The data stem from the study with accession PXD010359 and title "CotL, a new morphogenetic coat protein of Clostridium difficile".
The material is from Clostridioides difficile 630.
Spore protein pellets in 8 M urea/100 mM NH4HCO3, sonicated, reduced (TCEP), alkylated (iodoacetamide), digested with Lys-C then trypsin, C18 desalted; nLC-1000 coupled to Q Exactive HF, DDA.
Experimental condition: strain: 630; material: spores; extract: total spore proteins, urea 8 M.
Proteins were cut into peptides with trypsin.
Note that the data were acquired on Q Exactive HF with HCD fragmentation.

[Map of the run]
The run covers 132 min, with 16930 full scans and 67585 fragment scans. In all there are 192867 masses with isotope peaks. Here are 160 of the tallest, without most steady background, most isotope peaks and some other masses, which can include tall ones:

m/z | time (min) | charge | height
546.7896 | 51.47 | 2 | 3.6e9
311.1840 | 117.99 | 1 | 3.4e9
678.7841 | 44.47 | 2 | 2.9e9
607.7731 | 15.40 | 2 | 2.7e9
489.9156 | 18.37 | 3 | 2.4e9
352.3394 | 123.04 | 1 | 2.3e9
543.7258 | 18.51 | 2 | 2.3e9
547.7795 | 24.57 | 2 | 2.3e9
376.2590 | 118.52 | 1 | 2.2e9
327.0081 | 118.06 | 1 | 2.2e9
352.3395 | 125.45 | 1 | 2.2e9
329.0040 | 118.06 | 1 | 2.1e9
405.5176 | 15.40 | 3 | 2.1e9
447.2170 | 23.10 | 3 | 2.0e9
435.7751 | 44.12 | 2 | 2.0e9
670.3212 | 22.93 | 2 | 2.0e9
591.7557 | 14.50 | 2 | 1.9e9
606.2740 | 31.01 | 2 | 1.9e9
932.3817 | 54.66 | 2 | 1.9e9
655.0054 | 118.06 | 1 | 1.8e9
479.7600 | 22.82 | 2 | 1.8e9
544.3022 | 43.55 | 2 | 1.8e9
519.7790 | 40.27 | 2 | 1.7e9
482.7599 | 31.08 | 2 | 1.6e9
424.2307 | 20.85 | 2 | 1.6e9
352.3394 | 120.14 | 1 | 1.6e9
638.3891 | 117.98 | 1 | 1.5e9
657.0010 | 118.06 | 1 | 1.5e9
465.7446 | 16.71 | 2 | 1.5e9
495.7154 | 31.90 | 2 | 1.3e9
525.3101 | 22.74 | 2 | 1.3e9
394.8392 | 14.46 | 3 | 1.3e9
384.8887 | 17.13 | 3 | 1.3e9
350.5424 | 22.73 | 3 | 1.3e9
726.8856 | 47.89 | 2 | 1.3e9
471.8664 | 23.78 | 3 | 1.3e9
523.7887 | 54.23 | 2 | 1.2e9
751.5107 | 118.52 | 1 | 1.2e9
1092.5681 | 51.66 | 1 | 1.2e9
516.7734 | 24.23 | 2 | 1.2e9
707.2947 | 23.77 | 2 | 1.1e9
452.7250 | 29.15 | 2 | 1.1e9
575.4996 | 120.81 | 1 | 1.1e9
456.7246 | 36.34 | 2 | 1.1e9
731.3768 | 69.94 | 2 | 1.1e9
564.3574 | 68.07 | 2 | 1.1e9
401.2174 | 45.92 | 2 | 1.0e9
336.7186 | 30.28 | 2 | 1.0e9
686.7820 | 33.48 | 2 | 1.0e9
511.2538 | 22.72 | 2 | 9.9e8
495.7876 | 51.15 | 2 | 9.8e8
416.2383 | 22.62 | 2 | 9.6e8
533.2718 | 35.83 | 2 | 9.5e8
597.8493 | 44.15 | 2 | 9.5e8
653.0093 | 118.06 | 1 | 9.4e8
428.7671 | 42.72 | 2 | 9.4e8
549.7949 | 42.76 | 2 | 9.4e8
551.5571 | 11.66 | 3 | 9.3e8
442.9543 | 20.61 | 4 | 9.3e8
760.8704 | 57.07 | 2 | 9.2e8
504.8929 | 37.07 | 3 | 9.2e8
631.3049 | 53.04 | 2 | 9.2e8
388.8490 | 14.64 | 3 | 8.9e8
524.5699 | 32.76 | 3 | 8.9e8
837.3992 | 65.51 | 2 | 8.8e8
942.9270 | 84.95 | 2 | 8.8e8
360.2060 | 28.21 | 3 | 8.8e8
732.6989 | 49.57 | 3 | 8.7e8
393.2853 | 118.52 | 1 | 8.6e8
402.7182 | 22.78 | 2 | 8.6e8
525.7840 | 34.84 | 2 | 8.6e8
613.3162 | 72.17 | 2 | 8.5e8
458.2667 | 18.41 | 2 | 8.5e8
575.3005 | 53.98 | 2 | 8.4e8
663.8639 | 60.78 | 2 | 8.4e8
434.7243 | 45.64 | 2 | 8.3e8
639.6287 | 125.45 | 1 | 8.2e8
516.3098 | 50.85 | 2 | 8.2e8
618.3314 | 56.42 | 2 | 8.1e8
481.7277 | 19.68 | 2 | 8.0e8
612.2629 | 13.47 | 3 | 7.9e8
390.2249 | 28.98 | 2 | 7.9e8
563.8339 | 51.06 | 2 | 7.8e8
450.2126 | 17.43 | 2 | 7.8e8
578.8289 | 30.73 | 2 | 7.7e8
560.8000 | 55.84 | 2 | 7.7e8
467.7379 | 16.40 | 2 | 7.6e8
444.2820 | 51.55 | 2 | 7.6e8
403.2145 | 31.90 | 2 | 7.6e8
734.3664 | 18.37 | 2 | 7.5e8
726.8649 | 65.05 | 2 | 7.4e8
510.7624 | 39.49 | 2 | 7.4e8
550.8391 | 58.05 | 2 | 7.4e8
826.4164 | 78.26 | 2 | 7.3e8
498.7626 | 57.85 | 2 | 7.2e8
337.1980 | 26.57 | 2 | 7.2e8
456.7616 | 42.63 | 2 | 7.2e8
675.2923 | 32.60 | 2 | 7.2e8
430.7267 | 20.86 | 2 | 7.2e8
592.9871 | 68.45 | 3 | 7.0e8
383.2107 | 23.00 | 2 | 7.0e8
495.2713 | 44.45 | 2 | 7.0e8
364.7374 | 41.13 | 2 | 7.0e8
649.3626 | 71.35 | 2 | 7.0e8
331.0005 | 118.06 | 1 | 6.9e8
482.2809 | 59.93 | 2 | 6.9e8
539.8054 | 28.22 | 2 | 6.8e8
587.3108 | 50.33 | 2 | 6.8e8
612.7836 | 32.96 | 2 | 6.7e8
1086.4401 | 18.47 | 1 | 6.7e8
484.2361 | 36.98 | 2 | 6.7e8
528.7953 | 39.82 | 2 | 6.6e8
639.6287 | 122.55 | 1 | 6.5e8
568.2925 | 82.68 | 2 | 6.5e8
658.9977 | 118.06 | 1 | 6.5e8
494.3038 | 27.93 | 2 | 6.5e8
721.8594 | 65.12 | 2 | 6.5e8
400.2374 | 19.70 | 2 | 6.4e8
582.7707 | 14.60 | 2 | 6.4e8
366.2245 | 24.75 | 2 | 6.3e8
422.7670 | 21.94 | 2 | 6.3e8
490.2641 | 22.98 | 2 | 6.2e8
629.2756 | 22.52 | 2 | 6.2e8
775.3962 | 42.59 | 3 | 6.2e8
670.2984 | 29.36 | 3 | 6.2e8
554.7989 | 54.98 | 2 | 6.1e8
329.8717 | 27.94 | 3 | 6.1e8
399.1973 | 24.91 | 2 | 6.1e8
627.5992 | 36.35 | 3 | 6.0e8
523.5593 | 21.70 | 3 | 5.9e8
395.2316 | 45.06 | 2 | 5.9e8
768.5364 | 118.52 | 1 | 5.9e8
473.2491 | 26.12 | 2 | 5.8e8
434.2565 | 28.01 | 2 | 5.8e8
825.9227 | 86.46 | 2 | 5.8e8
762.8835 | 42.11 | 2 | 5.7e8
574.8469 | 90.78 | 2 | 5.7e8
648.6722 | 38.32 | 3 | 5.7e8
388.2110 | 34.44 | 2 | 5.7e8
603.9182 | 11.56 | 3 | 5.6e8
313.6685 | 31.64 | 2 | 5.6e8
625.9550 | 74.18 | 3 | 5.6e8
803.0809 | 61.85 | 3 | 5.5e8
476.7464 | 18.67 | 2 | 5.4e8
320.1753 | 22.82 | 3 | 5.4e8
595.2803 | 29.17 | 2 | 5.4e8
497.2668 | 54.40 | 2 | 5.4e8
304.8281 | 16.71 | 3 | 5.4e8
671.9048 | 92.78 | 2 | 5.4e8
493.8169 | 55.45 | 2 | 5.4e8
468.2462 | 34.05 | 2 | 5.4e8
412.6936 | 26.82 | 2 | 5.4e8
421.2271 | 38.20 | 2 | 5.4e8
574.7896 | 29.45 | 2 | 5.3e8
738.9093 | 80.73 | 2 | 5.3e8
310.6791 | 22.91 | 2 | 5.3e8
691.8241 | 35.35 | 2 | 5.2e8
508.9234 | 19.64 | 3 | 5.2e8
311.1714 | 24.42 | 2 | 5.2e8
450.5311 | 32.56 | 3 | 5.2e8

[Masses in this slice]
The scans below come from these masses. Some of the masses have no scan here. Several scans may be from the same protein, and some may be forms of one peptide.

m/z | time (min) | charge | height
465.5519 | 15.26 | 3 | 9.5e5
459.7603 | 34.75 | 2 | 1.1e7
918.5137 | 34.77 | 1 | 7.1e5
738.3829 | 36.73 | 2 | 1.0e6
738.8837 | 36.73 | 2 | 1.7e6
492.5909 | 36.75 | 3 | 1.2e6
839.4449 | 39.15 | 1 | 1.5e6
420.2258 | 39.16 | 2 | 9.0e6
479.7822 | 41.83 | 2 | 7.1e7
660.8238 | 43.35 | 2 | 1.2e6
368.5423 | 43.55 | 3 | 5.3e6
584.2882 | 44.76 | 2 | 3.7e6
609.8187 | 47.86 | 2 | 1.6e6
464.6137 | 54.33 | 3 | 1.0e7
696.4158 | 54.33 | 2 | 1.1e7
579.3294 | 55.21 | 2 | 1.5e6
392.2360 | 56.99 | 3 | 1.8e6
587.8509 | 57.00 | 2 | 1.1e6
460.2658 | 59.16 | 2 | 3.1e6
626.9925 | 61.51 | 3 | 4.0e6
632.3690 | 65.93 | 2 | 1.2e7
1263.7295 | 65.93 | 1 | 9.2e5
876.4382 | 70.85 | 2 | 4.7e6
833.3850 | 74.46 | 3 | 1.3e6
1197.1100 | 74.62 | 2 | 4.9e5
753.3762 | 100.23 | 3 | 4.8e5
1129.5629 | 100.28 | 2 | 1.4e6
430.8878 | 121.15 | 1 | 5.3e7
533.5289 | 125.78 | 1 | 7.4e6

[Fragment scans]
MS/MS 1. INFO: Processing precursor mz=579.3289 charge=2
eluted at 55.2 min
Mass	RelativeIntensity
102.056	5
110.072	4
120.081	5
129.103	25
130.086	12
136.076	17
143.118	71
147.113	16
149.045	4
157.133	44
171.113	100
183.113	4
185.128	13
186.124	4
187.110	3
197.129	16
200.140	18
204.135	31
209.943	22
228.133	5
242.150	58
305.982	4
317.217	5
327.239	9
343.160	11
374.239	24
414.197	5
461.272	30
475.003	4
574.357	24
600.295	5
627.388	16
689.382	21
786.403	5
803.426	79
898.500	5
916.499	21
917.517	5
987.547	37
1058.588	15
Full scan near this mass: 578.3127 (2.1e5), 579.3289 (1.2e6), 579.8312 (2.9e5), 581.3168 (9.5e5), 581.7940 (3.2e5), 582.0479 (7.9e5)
Suggested sequence: VAAINDLSGIGK (prob. 0.99)
Source protein: pyridoxal kinase (CD630_13530, Q18BM1)
Matched peaks: y1 = 147.113, y2 = 204.135, y3 = 317.217, y4 = 374.239, y5 = 461.272, y6 = 574.357, y7 = 689.382, y8 = 803.426, y10 = 987.547, y11 = 1058.588, b2 = 171.113, b3 = 242.150, y1-H2O = 129.103, y1-NH3 = 130.086, y2-H2O = 186.124, y2-NH3 = 187.110, y8-NH3 = 786.403, y9-H2O = 898.500, a2 = 143.118, internal AI-CO = 157.133, internal AI = 185.128, internal IN-CO = 200.140, internal IN = 228.133, internal IND = 343.160, internal AIND = 414.197

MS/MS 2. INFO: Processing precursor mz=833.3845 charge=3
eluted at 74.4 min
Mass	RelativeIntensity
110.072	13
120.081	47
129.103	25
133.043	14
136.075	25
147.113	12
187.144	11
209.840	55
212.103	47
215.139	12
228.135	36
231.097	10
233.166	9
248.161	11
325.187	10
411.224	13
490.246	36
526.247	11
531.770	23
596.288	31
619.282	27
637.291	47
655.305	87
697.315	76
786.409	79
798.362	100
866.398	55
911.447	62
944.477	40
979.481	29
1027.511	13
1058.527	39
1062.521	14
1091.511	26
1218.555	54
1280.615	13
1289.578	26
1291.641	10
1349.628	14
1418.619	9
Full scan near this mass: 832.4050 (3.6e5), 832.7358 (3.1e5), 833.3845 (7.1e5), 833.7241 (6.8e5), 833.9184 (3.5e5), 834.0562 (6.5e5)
Suggested sequence: HSDLTTPNLTEAC(cam)FLTGNDYTK (prob. 0.99)
Source protein: pyridoxal kinase (CD630_13530, Q18BM1)
Matched peaks: y1 = 147.113, y2 = 248.161, y3 = 411.224, y4 = 526.247, y6 = 697.315, y7 = 798.362, y8 = 911.447, y9 = 1058.527, y10 = 1218.555, y11 = 1289.578, y12 = 1418.619, b6 = 655.305, b8 = 866.398, b9 = 979.481, b9^2+ = 490.246, b12 = 1280.615, y1-H2O = 129.103, b6-H2O = 637.291, b10-H2O = 1062.521, b10-H2O^2+ = 531.770, b11-H2O^2+ = 596.288, internal LT-CO = 187.144, internal PN = 212.103, internal LT = 215.139, internal NL = 228.135, internal TE = 231.097, internal PNL = 325.187, imm. H = 110.072, imm. F = 120.081, imm. C(cam) = 133.043, imm. Y = 136.075

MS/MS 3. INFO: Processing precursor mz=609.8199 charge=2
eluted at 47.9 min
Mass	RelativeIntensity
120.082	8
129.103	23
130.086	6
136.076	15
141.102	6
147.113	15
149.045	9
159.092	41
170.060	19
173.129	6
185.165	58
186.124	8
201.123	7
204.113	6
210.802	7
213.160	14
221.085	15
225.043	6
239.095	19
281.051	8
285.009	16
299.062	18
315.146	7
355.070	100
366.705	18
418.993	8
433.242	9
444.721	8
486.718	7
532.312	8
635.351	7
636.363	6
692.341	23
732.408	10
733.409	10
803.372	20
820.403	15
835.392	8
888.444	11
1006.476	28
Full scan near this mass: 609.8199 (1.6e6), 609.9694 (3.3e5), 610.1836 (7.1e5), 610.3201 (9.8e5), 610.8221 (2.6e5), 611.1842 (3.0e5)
Suggested sequence: VIWQC(cam)VNATK (prob. 0.99)
Source protein: Recombinase Tn1549-like, CTn2-Orf34 (CD630_04360, Q188M4)
Matched peaks: y1 = 147.113, y4 = 433.242, y5 = 532.312, y6 = 692.341, y7 = 820.403, y8 = 1006.476, b2 = 213.160, y1-H2O = 129.103, y1-NH3 = 130.086, y7-NH3 = 803.372, a2 = 185.165, imm. W = 159.092

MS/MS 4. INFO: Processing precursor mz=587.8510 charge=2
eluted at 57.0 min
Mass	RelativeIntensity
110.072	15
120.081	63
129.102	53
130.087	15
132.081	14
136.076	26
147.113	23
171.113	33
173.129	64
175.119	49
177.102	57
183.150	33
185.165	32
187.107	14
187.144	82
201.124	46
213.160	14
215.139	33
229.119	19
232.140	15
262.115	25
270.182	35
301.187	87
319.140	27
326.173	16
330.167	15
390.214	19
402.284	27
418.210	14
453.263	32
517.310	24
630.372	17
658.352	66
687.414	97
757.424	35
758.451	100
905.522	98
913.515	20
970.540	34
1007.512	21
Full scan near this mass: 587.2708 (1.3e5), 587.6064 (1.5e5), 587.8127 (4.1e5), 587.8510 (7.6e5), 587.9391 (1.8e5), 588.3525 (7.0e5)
Suggested sequence: LGVFAGIDKVR (prob. 0.99)
Source protein: 3-hydroxyacyl-[acyl-carrier-protein] dehydratase FabZ (fabZ, Q18CL9)
Matched peaks: y1 = 175.119, y3 = 402.284, y4 = 517.310, y6 = 687.414, y7 = 758.451, y8 = 905.522, y8^2+ = 453.263, b2 = 171.113, b3 = 270.182, imm. F = 120.081

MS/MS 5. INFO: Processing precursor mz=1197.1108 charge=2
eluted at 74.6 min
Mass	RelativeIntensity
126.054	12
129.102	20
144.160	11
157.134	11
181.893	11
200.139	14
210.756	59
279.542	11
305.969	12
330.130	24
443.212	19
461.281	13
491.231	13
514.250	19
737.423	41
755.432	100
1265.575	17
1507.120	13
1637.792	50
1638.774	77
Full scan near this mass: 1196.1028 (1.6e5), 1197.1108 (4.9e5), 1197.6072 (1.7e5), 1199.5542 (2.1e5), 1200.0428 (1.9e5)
Suggested sequence: ALEEAKIPYIC(cam)AEDNLTNISK at M+1 (prob. 0.50); alternatively ALEEAKIPYIC(cam)AEDN(deam)LTNISK (prob. 0.10)
A deamidated peptide is hard to tell from a heavier isotope of the unmodified one.
Source protein: DNA helicase, UvrD/REP type (CD630_13300, Q18BJ7), if the peptide is right
Matched peaks, assuming the first: y4 = 461.281, y14 = 1637.792, b4 = 443.212, b5 = 514.250, b7 = 755.432, y1-H2O = 129.102, b7-H2O = 737.423, a2 = 157.134, internal AK = 200.139, internal EEA = 330.130

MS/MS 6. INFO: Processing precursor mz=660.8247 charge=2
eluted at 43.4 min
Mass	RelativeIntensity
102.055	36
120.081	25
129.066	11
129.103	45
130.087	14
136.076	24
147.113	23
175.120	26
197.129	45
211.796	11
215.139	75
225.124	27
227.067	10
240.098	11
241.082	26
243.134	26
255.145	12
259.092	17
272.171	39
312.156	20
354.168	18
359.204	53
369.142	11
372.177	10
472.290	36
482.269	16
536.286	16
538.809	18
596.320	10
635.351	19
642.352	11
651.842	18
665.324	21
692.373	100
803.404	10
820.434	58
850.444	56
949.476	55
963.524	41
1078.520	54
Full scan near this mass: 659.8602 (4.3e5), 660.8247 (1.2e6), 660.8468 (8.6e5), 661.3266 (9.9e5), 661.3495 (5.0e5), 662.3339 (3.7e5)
Suggested sequence: ELEEQGYLSPR (prob. 0.99)
Source protein: Recombinase Tn1549-like, CTn2-Orf34 (CD630_04360, Q188M4)
Matched peaks: y1 = 175.120, y2 = 272.171, y3 = 359.204, y4 = 472.290, y5 = 635.351, y6 = 692.373, y7 = 820.434, y8 = 949.476, y9 = 1078.520, b2 = 243.134, b3 = 372.177, y2-NH3 = 255.145, y7-NH3 = 803.404, b2-H2O = 225.124, b3-H2O = 354.168, a1 = 102.055, a2 = 215.139, internal EE-H2O = 241.082, internal EE = 259.092, imm. Y = 136.076

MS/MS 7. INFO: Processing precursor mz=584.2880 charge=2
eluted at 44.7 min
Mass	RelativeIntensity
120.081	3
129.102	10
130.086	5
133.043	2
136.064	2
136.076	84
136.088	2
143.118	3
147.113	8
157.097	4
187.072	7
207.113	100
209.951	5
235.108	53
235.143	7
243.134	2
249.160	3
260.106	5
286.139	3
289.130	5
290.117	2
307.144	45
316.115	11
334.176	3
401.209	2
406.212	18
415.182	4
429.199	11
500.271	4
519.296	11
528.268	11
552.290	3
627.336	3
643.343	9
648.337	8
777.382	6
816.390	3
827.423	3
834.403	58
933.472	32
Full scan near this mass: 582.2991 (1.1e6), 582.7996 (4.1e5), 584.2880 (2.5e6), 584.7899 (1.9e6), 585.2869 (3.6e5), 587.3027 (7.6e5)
Suggested sequence: AYVGEELVC(cam)K (prob. 0.99)
Source protein: 3-hydroxyacyl-[acyl-carrier-protein] dehydratase FabZ (fabZ, Q18CL9)
Matched peaks: y1 = 147.113, y2 = 307.144, y3 = 406.212, y4 = 519.296, y5 = 648.337, y6 = 777.382, y7 = 834.403, y8 = 933.472, b2 = 235.108, b3 = 334.176, y1-H2O = 129.102, y1-NH3 = 130.086, y2-NH3 = 290.117, y7-H2O = 816.390, a2 = 207.113, internal VG = 157.097, internal GE = 187.072, internal EL = 243.134, internal VC(cam) = 260.106, internal VGE = 286.139, internal GEE = 316.115, internal VGEE = 415.182, internal GEEL = 429.199, imm. C(cam) = 133.043, imm. Y = 136.076

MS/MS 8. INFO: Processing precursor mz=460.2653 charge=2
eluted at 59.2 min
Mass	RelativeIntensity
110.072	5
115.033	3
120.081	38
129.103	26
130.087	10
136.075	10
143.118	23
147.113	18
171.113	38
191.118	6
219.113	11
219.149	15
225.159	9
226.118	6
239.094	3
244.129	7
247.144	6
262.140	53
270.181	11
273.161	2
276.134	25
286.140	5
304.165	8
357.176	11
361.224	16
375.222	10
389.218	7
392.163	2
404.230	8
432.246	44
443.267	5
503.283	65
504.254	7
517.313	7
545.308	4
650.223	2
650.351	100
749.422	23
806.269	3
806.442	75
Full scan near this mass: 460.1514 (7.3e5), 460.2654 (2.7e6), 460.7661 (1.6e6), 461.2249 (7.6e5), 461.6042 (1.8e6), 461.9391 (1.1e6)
Compared with scan 4, the neutral mass is about 255.17 Da lighter. The peaks in common include scan 4's b2 and b3. Shifted by that mass: scan 4's y3 to 147.113 (y1 here), y4 to 262.140 (y2 here), y6 to 432.246 (y4 here), y7 to 503.283 (y5 here), y8 to 650.351 (y6 here).
Suggested sequence: LGVFAGIDK (prob. 0.99)
Source protein: 3-hydroxyacyl-[acyl-carrier-protein] dehydratase FabZ (fabZ, Q18CL9)
Matched peaks: y1 = 147.113, y2 = 262.140, y3 = 375.222, y4 = 432.246, y5 = 503.283, y6 = 650.351, y7 = 749.422, y8 = 806.442, b2 = 171.113, b3 = 270.181, b6 = 545.308, y1-H2O = 129.103, y1-NH3 = 130.087, y2-H2O = 244.129, a2 = 143.118, a6 = 517.313, internal FA-CO = 191.118, internal FA = 219.113, internal VF-CO = 219.149, internal VF = 247.144, internal FAG = 276.134, internal GID = 286.140, internal GVF = 304.165, internal AGID = 357.176, internal FAGI = 389.218, imm. F = 120.081

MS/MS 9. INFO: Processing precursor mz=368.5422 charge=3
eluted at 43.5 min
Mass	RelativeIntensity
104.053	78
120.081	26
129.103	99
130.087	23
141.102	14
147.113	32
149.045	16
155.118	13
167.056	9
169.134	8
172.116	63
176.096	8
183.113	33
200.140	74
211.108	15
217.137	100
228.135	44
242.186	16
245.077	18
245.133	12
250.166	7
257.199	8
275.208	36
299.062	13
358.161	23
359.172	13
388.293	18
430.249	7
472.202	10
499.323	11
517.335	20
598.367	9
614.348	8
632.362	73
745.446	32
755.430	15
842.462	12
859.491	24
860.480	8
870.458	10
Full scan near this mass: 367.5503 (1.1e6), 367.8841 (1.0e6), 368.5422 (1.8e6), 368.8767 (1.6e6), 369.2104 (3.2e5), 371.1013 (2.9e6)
Suggested sequence: MLNIDEIKK (prob. 0.99)
Source protein: 3-hydroxyacyl-[acyl-carrier-protein] dehydratase FabZ (fabZ, Q18CL9)
Matched peaks: y1 = 147.113, y2 = 275.208, y3 = 388.293, y4 = 517.335, y5 = 632.362, y6 = 745.446, y7 = 859.491, y7^2+ = 430.249, b2 = 245.133, b3 = 359.172, y1-H2O = 129.103, y1-NH3 = 130.087, y2-H2O = 257.199, y4-H2O = 499.323, y4-H2O^2+ = 250.166, y5-H2O = 614.348, y7-NH3 = 842.462, a2 = 217.137, internal LN-CO = 200.140, internal LN = 228.135, internal IK = 242.186, internal DE = 245.077, internal IDE = 358.161, internal NIDE = 472.202, imm. M = 104.053

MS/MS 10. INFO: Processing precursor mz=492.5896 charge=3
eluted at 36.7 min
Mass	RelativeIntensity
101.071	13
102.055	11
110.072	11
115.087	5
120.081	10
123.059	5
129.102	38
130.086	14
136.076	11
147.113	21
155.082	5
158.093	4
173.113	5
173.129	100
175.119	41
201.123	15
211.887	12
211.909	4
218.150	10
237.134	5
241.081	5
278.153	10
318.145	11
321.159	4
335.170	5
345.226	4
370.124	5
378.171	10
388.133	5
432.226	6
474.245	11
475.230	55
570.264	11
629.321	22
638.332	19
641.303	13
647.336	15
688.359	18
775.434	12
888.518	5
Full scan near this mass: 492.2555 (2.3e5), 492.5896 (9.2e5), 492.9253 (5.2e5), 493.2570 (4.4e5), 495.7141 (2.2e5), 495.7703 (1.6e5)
Suggested sequence: TVEEELKDNSLAK (prob. 0.99)
Source protein: Recombinase Tn1549-like, CTn2-Orf34 (CD630_04360, Q188M4)
Matched peaks: y1 = 147.113, y2 = 218.150, y6 = 647.336, y7 = 775.434, y8 = 888.518, y11^2+ = 638.332, b2 = 201.123, y1-H2O = 129.102, y1-NH3 = 130.086, y6-H2O = 629.321, a2 = 173.129, internal EEE-H2O = 370.124, internal EEE = 388.133, imm. E = 102.055

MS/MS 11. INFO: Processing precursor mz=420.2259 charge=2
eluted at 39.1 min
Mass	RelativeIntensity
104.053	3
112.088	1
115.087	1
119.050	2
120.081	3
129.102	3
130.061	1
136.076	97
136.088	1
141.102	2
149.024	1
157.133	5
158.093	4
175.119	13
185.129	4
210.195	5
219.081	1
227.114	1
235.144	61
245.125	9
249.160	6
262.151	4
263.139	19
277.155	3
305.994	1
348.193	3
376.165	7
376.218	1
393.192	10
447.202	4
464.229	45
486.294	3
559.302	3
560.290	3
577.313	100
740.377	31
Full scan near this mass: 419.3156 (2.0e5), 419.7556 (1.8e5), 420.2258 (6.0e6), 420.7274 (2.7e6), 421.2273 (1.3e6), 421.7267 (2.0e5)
Suggested sequence: VYLAMSR (prob. 0.99)
Source protein: DNA helicase, UvrD/REP type (CD630_13300, Q18BJ7)
Matched peaks: y1 = 175.119, y2 = 262.151, y3 = 393.192, y4 = 464.229, y5 = 577.313, y6 = 740.377, b2 = 263.139, y1-NH3 = 158.093, y3-NH3 = 376.165, y4-NH3 = 447.202, y5-H2O = 559.302, b5-H2O = 560.290, a2 = 235.144, internal LA-CO = 157.133, internal LA = 185.129, internal MS = 219.081, internal YL-CO = 249.160, internal YL = 277.155, internal YLA = 348.193, imm. M = 104.053, imm. R-NH3 = 112.088, imm. Y = 136.076

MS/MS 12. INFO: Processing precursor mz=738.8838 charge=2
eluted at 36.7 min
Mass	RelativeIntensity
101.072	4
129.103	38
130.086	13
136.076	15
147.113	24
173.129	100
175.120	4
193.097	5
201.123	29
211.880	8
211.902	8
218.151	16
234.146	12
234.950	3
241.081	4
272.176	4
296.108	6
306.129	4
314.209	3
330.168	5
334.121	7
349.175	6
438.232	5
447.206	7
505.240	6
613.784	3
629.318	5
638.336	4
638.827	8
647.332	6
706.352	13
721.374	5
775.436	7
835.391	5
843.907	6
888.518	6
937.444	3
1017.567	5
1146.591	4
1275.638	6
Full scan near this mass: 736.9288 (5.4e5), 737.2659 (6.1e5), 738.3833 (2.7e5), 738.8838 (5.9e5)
Suggested sequence: TVEEELKDNSLAK at M+1 (prob. 0.99)
Source protein: Recombinase Tn1549-like, CTn2-Orf34 (CD630_04360, Q188M4)
Matched peaks: y1 = 147.113, y2 = 218.151, y6 = 647.332, y7 = 775.436, y8 = 888.518, y9 = 1017.567, y10 = 1146.591, y11 = 1275.638, y11^2+ = 638.336, b2 = 201.123, b3 = 330.168, y1-H2O = 129.103, y1-NH3 = 130.086, y3-NH3 = 314.209, y6-H2O = 629.318, a2 = 173.129

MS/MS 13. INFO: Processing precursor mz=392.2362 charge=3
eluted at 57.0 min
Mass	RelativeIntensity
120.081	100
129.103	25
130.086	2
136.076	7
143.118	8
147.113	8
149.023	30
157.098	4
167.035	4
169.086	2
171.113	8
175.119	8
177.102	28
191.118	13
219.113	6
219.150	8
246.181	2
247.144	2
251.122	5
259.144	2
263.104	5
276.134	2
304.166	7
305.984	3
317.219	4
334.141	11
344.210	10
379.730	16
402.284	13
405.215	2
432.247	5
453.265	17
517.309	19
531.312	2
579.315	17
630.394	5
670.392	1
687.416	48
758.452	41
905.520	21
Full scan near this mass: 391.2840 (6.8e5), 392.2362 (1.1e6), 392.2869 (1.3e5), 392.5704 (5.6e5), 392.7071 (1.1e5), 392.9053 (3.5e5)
Same neutral mass as scan 4, at another charge and at about the same time. Shared peaks include scan 4's b2, y1, y3, y4, y6, y7, y8 and y8^2+.
Suggested sequence: LGVFAGIDKVR (prob. 0.99)
Source protein: 3-hydroxyacyl-[acyl-carrier-protein] dehydratase FabZ (fabZ, Q18CL9)
Matched peaks: y1 = 175.119, y3 = 402.284, y4 = 517.309, y5 = 630.394, y6 = 687.416, y6^2+ = 344.210, y7 = 758.452, y7^2+ = 379.730, y8 = 905.520, y8^2+ = 453.265, y10^2+ = 531.312, b2 = 171.113, y6-NH3 = 670.392, a2 = 143.118, internal GV-CO = 129.103, internal GV = 157.098, internal FA-CO = 191.118, internal FA = 219.113, internal VF-CO = 219.150, internal VF = 247.144, internal FAG = 276.134, internal GVF = 304.166, imm. F = 120.081

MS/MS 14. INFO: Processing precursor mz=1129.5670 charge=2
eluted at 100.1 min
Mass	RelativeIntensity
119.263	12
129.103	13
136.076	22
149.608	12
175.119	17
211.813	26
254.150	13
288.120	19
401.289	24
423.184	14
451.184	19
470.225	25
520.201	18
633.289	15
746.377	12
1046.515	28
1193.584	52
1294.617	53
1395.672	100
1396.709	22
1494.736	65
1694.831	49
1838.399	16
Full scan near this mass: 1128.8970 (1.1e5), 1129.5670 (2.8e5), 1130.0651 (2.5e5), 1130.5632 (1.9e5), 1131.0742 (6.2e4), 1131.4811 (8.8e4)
Suggested sequence: ATDYLSIVTTFNEEASDIIR (prob. 0.99)
Source protein: DNA helicase, UvrD/REP type (CD630_13300, Q18BJ7)
Matched peaks: y1 = 175.119, y3 = 401.289, y9 = 1046.515, y10 = 1193.584, y11 = 1294.617, y12 = 1395.672, y13 = 1494.736, y15 = 1694.831, b3 = 288.120, b4 = 451.184, b6-H2O = 633.289, b7-H2O = 746.377, internal FNEE = 520.201, imm. Y = 136.076

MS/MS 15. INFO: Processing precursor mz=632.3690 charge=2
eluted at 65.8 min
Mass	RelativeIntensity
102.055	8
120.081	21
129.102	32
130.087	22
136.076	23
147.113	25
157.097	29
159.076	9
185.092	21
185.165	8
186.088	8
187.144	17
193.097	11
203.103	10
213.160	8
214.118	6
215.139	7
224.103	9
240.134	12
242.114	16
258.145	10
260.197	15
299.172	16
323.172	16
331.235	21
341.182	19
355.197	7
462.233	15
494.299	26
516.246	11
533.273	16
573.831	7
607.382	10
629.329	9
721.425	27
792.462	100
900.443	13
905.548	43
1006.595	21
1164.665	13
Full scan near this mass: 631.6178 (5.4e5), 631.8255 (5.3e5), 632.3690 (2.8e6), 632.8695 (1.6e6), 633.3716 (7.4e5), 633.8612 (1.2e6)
Suggested sequence: VGTTIANIYAIK (prob. 0.99)
Source protein: DNA helicase, UvrD/REP type (CD630_13300, Q18BJ7)
Matched peaks: y1 = 147.113, y2 = 260.197, y3 = 331.235, y4 = 494.299, y5 = 607.382, y6 = 721.425, y7 = 792.462, y8 = 905.548, y9 = 1006.595, y11 = 1164.665, b2 = 157.097, b3 = 258.145, y1-NH3 = 130.087, y11-H2O^2+ = 573.831, b3-H2O = 240.134, b4-H2O = 341.182, a2 = 129.102, internal GT = 159.076, internal TT-H2O = 185.092, internal AN = 186.088, internal TI-CO = 187.144, internal TT = 203.103, internal TI = 215.139, internal IAN = 299.172, internal ANIY = 462.233, imm. Y = 136.076

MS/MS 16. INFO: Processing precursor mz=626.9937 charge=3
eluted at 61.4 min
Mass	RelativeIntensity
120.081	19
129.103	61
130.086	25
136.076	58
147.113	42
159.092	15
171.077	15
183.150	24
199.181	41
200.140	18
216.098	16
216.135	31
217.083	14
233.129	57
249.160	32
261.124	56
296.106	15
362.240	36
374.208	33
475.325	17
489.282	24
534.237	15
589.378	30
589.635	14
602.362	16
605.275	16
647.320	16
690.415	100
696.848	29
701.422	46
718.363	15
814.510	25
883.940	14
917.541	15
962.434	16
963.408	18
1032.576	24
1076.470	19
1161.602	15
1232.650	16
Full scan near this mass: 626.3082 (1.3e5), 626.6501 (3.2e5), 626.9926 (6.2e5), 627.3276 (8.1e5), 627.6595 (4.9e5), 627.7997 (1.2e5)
Suggested sequence: IPYIC(cam)AEDNLTNISKK (prob. 0.99)
Source protein: DNA helicase, UvrD/REP type (CD630_13300, Q18BJ7)
Matched peaks: y1 = 147.113, y3 = 362.240, y4 = 475.325, y5 = 589.378, y6 = 690.415, y8 = 917.541, y9 = 1032.576, y10 = 1161.602, y11 = 1232.650, y12^2+ = 696.848, b3 = 374.208, b5 = 647.320, b6 = 718.363, b8 = 962.434, b9 = 1076.470, y1-H2O = 129.103, y1-NH3 = 130.086, a2 = 183.150, internal TN = 216.098, internal SK = 216.135, internal PY-CO = 233.129, internal PY = 261.124, internal PYIC(cam) = 534.237, internal PYIC(cam)A = 605.275, imm. Y = 136.076

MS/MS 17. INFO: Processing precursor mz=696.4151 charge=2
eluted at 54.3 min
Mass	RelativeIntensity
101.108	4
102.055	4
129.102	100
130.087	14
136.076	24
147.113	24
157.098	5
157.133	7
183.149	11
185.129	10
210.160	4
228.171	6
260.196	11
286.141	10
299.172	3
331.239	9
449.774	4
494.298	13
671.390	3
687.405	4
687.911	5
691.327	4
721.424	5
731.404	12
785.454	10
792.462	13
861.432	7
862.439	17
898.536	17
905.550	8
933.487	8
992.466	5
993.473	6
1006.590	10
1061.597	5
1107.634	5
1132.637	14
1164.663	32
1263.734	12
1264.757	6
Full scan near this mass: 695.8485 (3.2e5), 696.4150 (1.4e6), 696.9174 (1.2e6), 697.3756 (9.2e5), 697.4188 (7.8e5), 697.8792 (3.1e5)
Against scan 15, the neutral mass is about 128.09 Da heavier. The peaks in common include scan 15's y2, y3, y4, y6, y7, y8, y9 and y11.
Suggested sequence: KVGTTIANIYAIK (prob. 0.99)
Source protein: DNA helicase, UvrD/REP type (CD630_13300, Q18BJ7)
Matched peaks: y1 = 147.113, y2 = 260.196, y3 = 331.239, y4 = 494.298, y6 = 721.424, y7 = 792.462, y8 = 905.550, y9 = 1006.590, y10 = 1107.634, y11 = 1164.663, y12 = 1263.734, b2 = 228.171, b8 = 785.454, b9 = 898.536, b9^2+ = 449.774, b10 = 1061.597, b11 = 1132.637, y1-H2O = 129.102, y1-NH3 = 130.087, b2-H2O = 210.160, a1 = 101.108, parent-H2O^2+ = 687.405, parent-NH3^2+ = 687.911, internal IA-CO = 157.133, internal IA = 185.129, internal IAN = 299.172, imm. Y = 136.076
Further peaks fit a co-eluting peptide: VGEIMGISAEAGEK [z=2] - b2 = 157.098, b3 = 286.141, y7 = 691.327, y9 = 861.432, y10 = 992.466

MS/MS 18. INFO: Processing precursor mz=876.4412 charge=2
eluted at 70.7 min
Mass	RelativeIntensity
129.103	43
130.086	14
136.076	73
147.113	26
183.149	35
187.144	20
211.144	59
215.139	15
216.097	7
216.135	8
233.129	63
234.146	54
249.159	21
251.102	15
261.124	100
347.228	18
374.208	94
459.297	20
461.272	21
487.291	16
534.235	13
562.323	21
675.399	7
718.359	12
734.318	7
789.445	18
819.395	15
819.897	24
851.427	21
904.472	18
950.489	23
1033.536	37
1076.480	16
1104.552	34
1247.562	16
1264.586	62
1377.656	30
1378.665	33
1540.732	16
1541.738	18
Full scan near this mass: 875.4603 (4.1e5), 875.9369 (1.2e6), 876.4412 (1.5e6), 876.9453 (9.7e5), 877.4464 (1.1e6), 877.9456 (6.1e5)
Suggested sequence: IPYIC(cam)AEDNLTNISK at M+1 (prob. 0.99)
Source protein: DNA helicase, UvrD/REP type (CD630_13300, Q18BJ7)
Matched peaks: y1 = 147.113, y2 = 234.146, y3 = 347.228, y4 = 461.272, y5 = 562.323, y6 = 675.399, y7 = 789.445, y8 = 904.472, y10 = 1104.552, y11 = 1264.586, y12 = 1377.656, y13 = 1540.732, y14^2+ = 819.395, b2 = 211.144, b3 = 374.208, b4 = 487.291, b6 = 718.359, b9 = 1076.480, y1-H2O = 129.103, y1-NH3 = 130.086, y2-H2O = 216.135, y11-NH3 = 1247.562, a2 = 183.149, a4 = 459.297, internal LT-CO = 187.144, internal LT = 215.139, internal TN = 216.097, internal PY-CO = 233.129, internal PY = 261.124, internal PYIC(cam) = 534.235, internal PYIC(cam)AE = 734.318, imm. Y = 136.076, y14^2+ 13C = 819.897, y12 13C = 1378.665, y13 13C = 1541.738

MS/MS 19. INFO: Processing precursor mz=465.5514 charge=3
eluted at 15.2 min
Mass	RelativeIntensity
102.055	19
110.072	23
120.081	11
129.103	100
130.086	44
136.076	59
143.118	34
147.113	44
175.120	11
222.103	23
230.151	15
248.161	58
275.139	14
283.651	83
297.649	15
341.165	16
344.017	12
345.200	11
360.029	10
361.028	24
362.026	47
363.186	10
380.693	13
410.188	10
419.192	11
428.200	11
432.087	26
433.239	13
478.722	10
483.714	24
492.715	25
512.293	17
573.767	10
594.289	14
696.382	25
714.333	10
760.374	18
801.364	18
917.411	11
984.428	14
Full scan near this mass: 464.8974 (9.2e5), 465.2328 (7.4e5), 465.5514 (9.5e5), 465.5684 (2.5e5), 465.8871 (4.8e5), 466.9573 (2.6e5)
Suggested sequence: RNWHSSSEYTK (prob. 0.99)
Source protein: Recombinase Tn1549-like, CTn2-Orf34 (CD630_04360, Q188M4)
Matched peaks: y1 = 147.113, y2 = 248.161, y6 = 714.333, y7 = 801.364, b4 = 594.289, b4^2+ = 297.649, b5^2+ = 341.165, b7^2+ = 428.200, b8 = 984.428, b8^2+ = 492.715, y1-H2O = 129.103, y1-NH3 = 130.086, y2-H2O = 230.151, b7-H2O^2+ = 419.192, b8-H2O^2+ = 483.714, imm. E = 102.055, imm. H = 110.072, imm. Y = 136.076

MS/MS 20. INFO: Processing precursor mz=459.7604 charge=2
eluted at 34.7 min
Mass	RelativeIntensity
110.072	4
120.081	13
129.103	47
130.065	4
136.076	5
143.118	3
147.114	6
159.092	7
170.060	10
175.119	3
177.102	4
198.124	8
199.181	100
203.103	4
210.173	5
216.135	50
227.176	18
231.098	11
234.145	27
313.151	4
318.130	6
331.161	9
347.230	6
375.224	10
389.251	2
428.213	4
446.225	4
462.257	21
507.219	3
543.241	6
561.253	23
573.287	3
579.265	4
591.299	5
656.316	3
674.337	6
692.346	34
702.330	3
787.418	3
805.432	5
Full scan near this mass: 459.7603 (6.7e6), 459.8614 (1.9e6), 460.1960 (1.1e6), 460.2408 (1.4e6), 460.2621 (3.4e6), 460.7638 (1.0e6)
Suggested sequence: LITESKDI (prob. 0.99)
Source protein: DNA helicase, UvrD/REP type (CD630_13300, Q18BJ7)
Matched peaks: y3 = 375.224, y4 = 462.257, y5 = 591.299, y6 = 692.346, y7 = 805.432, b2 = 227.176, b7 = 787.418, y5-H2O = 573.287, y6-H2O = 674.337, a2 = 199.181, internal SK-H2O = 198.124, internal TE-CO = 203.103, internal SK = 216.135, internal TE = 231.098, internal SKD-H2O = 313.151, internal TES = 318.130, internal SKD = 331.161, internal TESK = 446.225

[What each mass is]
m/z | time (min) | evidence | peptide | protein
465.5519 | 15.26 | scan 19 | RNWHSSSEYTK | Recombinase Tn1549-like, CTn2-Orf34 (Q188M4)
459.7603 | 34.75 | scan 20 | LITESKDI | DNA helicase, UvrD/REP type (Q18BJ7)
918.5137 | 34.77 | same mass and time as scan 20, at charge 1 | LITESKDI | DNA helicase, UvrD/REP type (Q18BJ7)
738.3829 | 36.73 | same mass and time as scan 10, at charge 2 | TVEEELKDNSLAK | Recombinase Tn1549-like, CTn2-Orf34 (Q188M4)
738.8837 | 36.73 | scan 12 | TVEEELKDNSLAK at M+1 | Recombinase Tn1549-like, CTn2-Orf34 (Q188M4)
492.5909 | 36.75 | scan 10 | TVEEELKDNSLAK | Recombinase Tn1549-like, CTn2-Orf34 (Q188M4)
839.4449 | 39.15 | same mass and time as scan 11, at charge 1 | VYLAMSR | DNA helicase, UvrD/REP type (Q18BJ7)
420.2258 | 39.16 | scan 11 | VYLAMSR | DNA helicase, UvrD/REP type (Q18BJ7)
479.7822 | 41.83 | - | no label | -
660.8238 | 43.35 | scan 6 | ELEEQGYLSPR | Recombinase Tn1549-like, CTn2-Orf34 (Q188M4)
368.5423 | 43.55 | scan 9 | MLNIDEIKK | fabZ
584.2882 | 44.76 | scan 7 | AYVGEELVC(cam)K | fabZ
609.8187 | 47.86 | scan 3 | VIWQC(cam)VNATK | Recombinase Tn1549-like, CTn2-Orf34 (Q188M4)
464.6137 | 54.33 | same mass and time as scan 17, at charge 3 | KVGTTIANIYAIK | DNA helicase, UvrD/REP type (Q18BJ7)
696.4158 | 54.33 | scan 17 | KVGTTIANIYAIK | DNA helicase, UvrD/REP type (Q18BJ7)
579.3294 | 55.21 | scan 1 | VAAINDLSGIGK | pyridoxal kinase (Q18BM1)
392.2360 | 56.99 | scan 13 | LGVFAGIDKVR | fabZ
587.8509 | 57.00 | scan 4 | LGVFAGIDKVR | fabZ
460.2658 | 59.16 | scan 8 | LGVFAGIDK | fabZ
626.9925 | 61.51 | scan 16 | IPYIC(cam)AEDNLTNISKK | DNA helicase, UvrD/REP type (Q18BJ7)
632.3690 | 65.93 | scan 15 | VGTTIANIYAIK | DNA helicase, UvrD/REP type (Q18BJ7)
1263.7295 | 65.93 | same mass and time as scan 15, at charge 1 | VGTTIANIYAIK | DNA helicase, UvrD/REP type (Q18BJ7)
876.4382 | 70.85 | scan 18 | IPYIC(cam)AEDNLTNISK at M+1 | DNA helicase, UvrD/REP type (Q18BJ7)
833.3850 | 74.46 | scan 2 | HSDLTTPNLTEAC(cam)FLTGNDYTK | pyridoxal kinase (Q18BM1)
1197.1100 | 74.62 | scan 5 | ALEEAKIPYIC(cam)AEDNLTNISK at M+1 (only a guess) | DNA helicase, UvrD/REP type (Q18BJ7), if the peptide is right
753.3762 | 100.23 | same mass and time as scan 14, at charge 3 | ATDYLSIVTTFNEEASDIIR | DNA helicase, UvrD/REP type (Q18BJ7)
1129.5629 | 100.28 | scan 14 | ATDYLSIVTTFNEEASDIIR | DNA helicase, UvrD/REP type (Q18BJ7)
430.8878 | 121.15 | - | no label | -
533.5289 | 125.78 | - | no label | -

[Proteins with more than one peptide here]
- Scans 1 and 2: 2 peptides of pyridoxal kinase (CD630_13530, Q18BM1). These scans cover residues 5-16 and 132-153 of its 273 residues.
- Scans 3, 6, 10, 12 and 19: 4 peptides of Recombinase Tn1549-like, CTn2-Orf34 (CD630_04360, Q188M4). These scans cover residues 225-235, 347-367 and 409-421 of its 588 residues.
- Scans 4, 7, 8, 9 and 13: 4 peptides of 3-hydroxyacyl-[acyl-carrier-protein] dehydratase FabZ (fabZ, Q18CL9). These scans cover residues 1-9, 82-92 and 123-132 of its 142 residues.
- Scans 11, 14, 15, 16, 17, 18 and 20: 7 peptides of DNA helicase, UvrD/REP type (CD630_13300, Q18BJ7). These scans cover residues 493-520 and 559-593 of its 593 residues. Scan 5 may belong here too.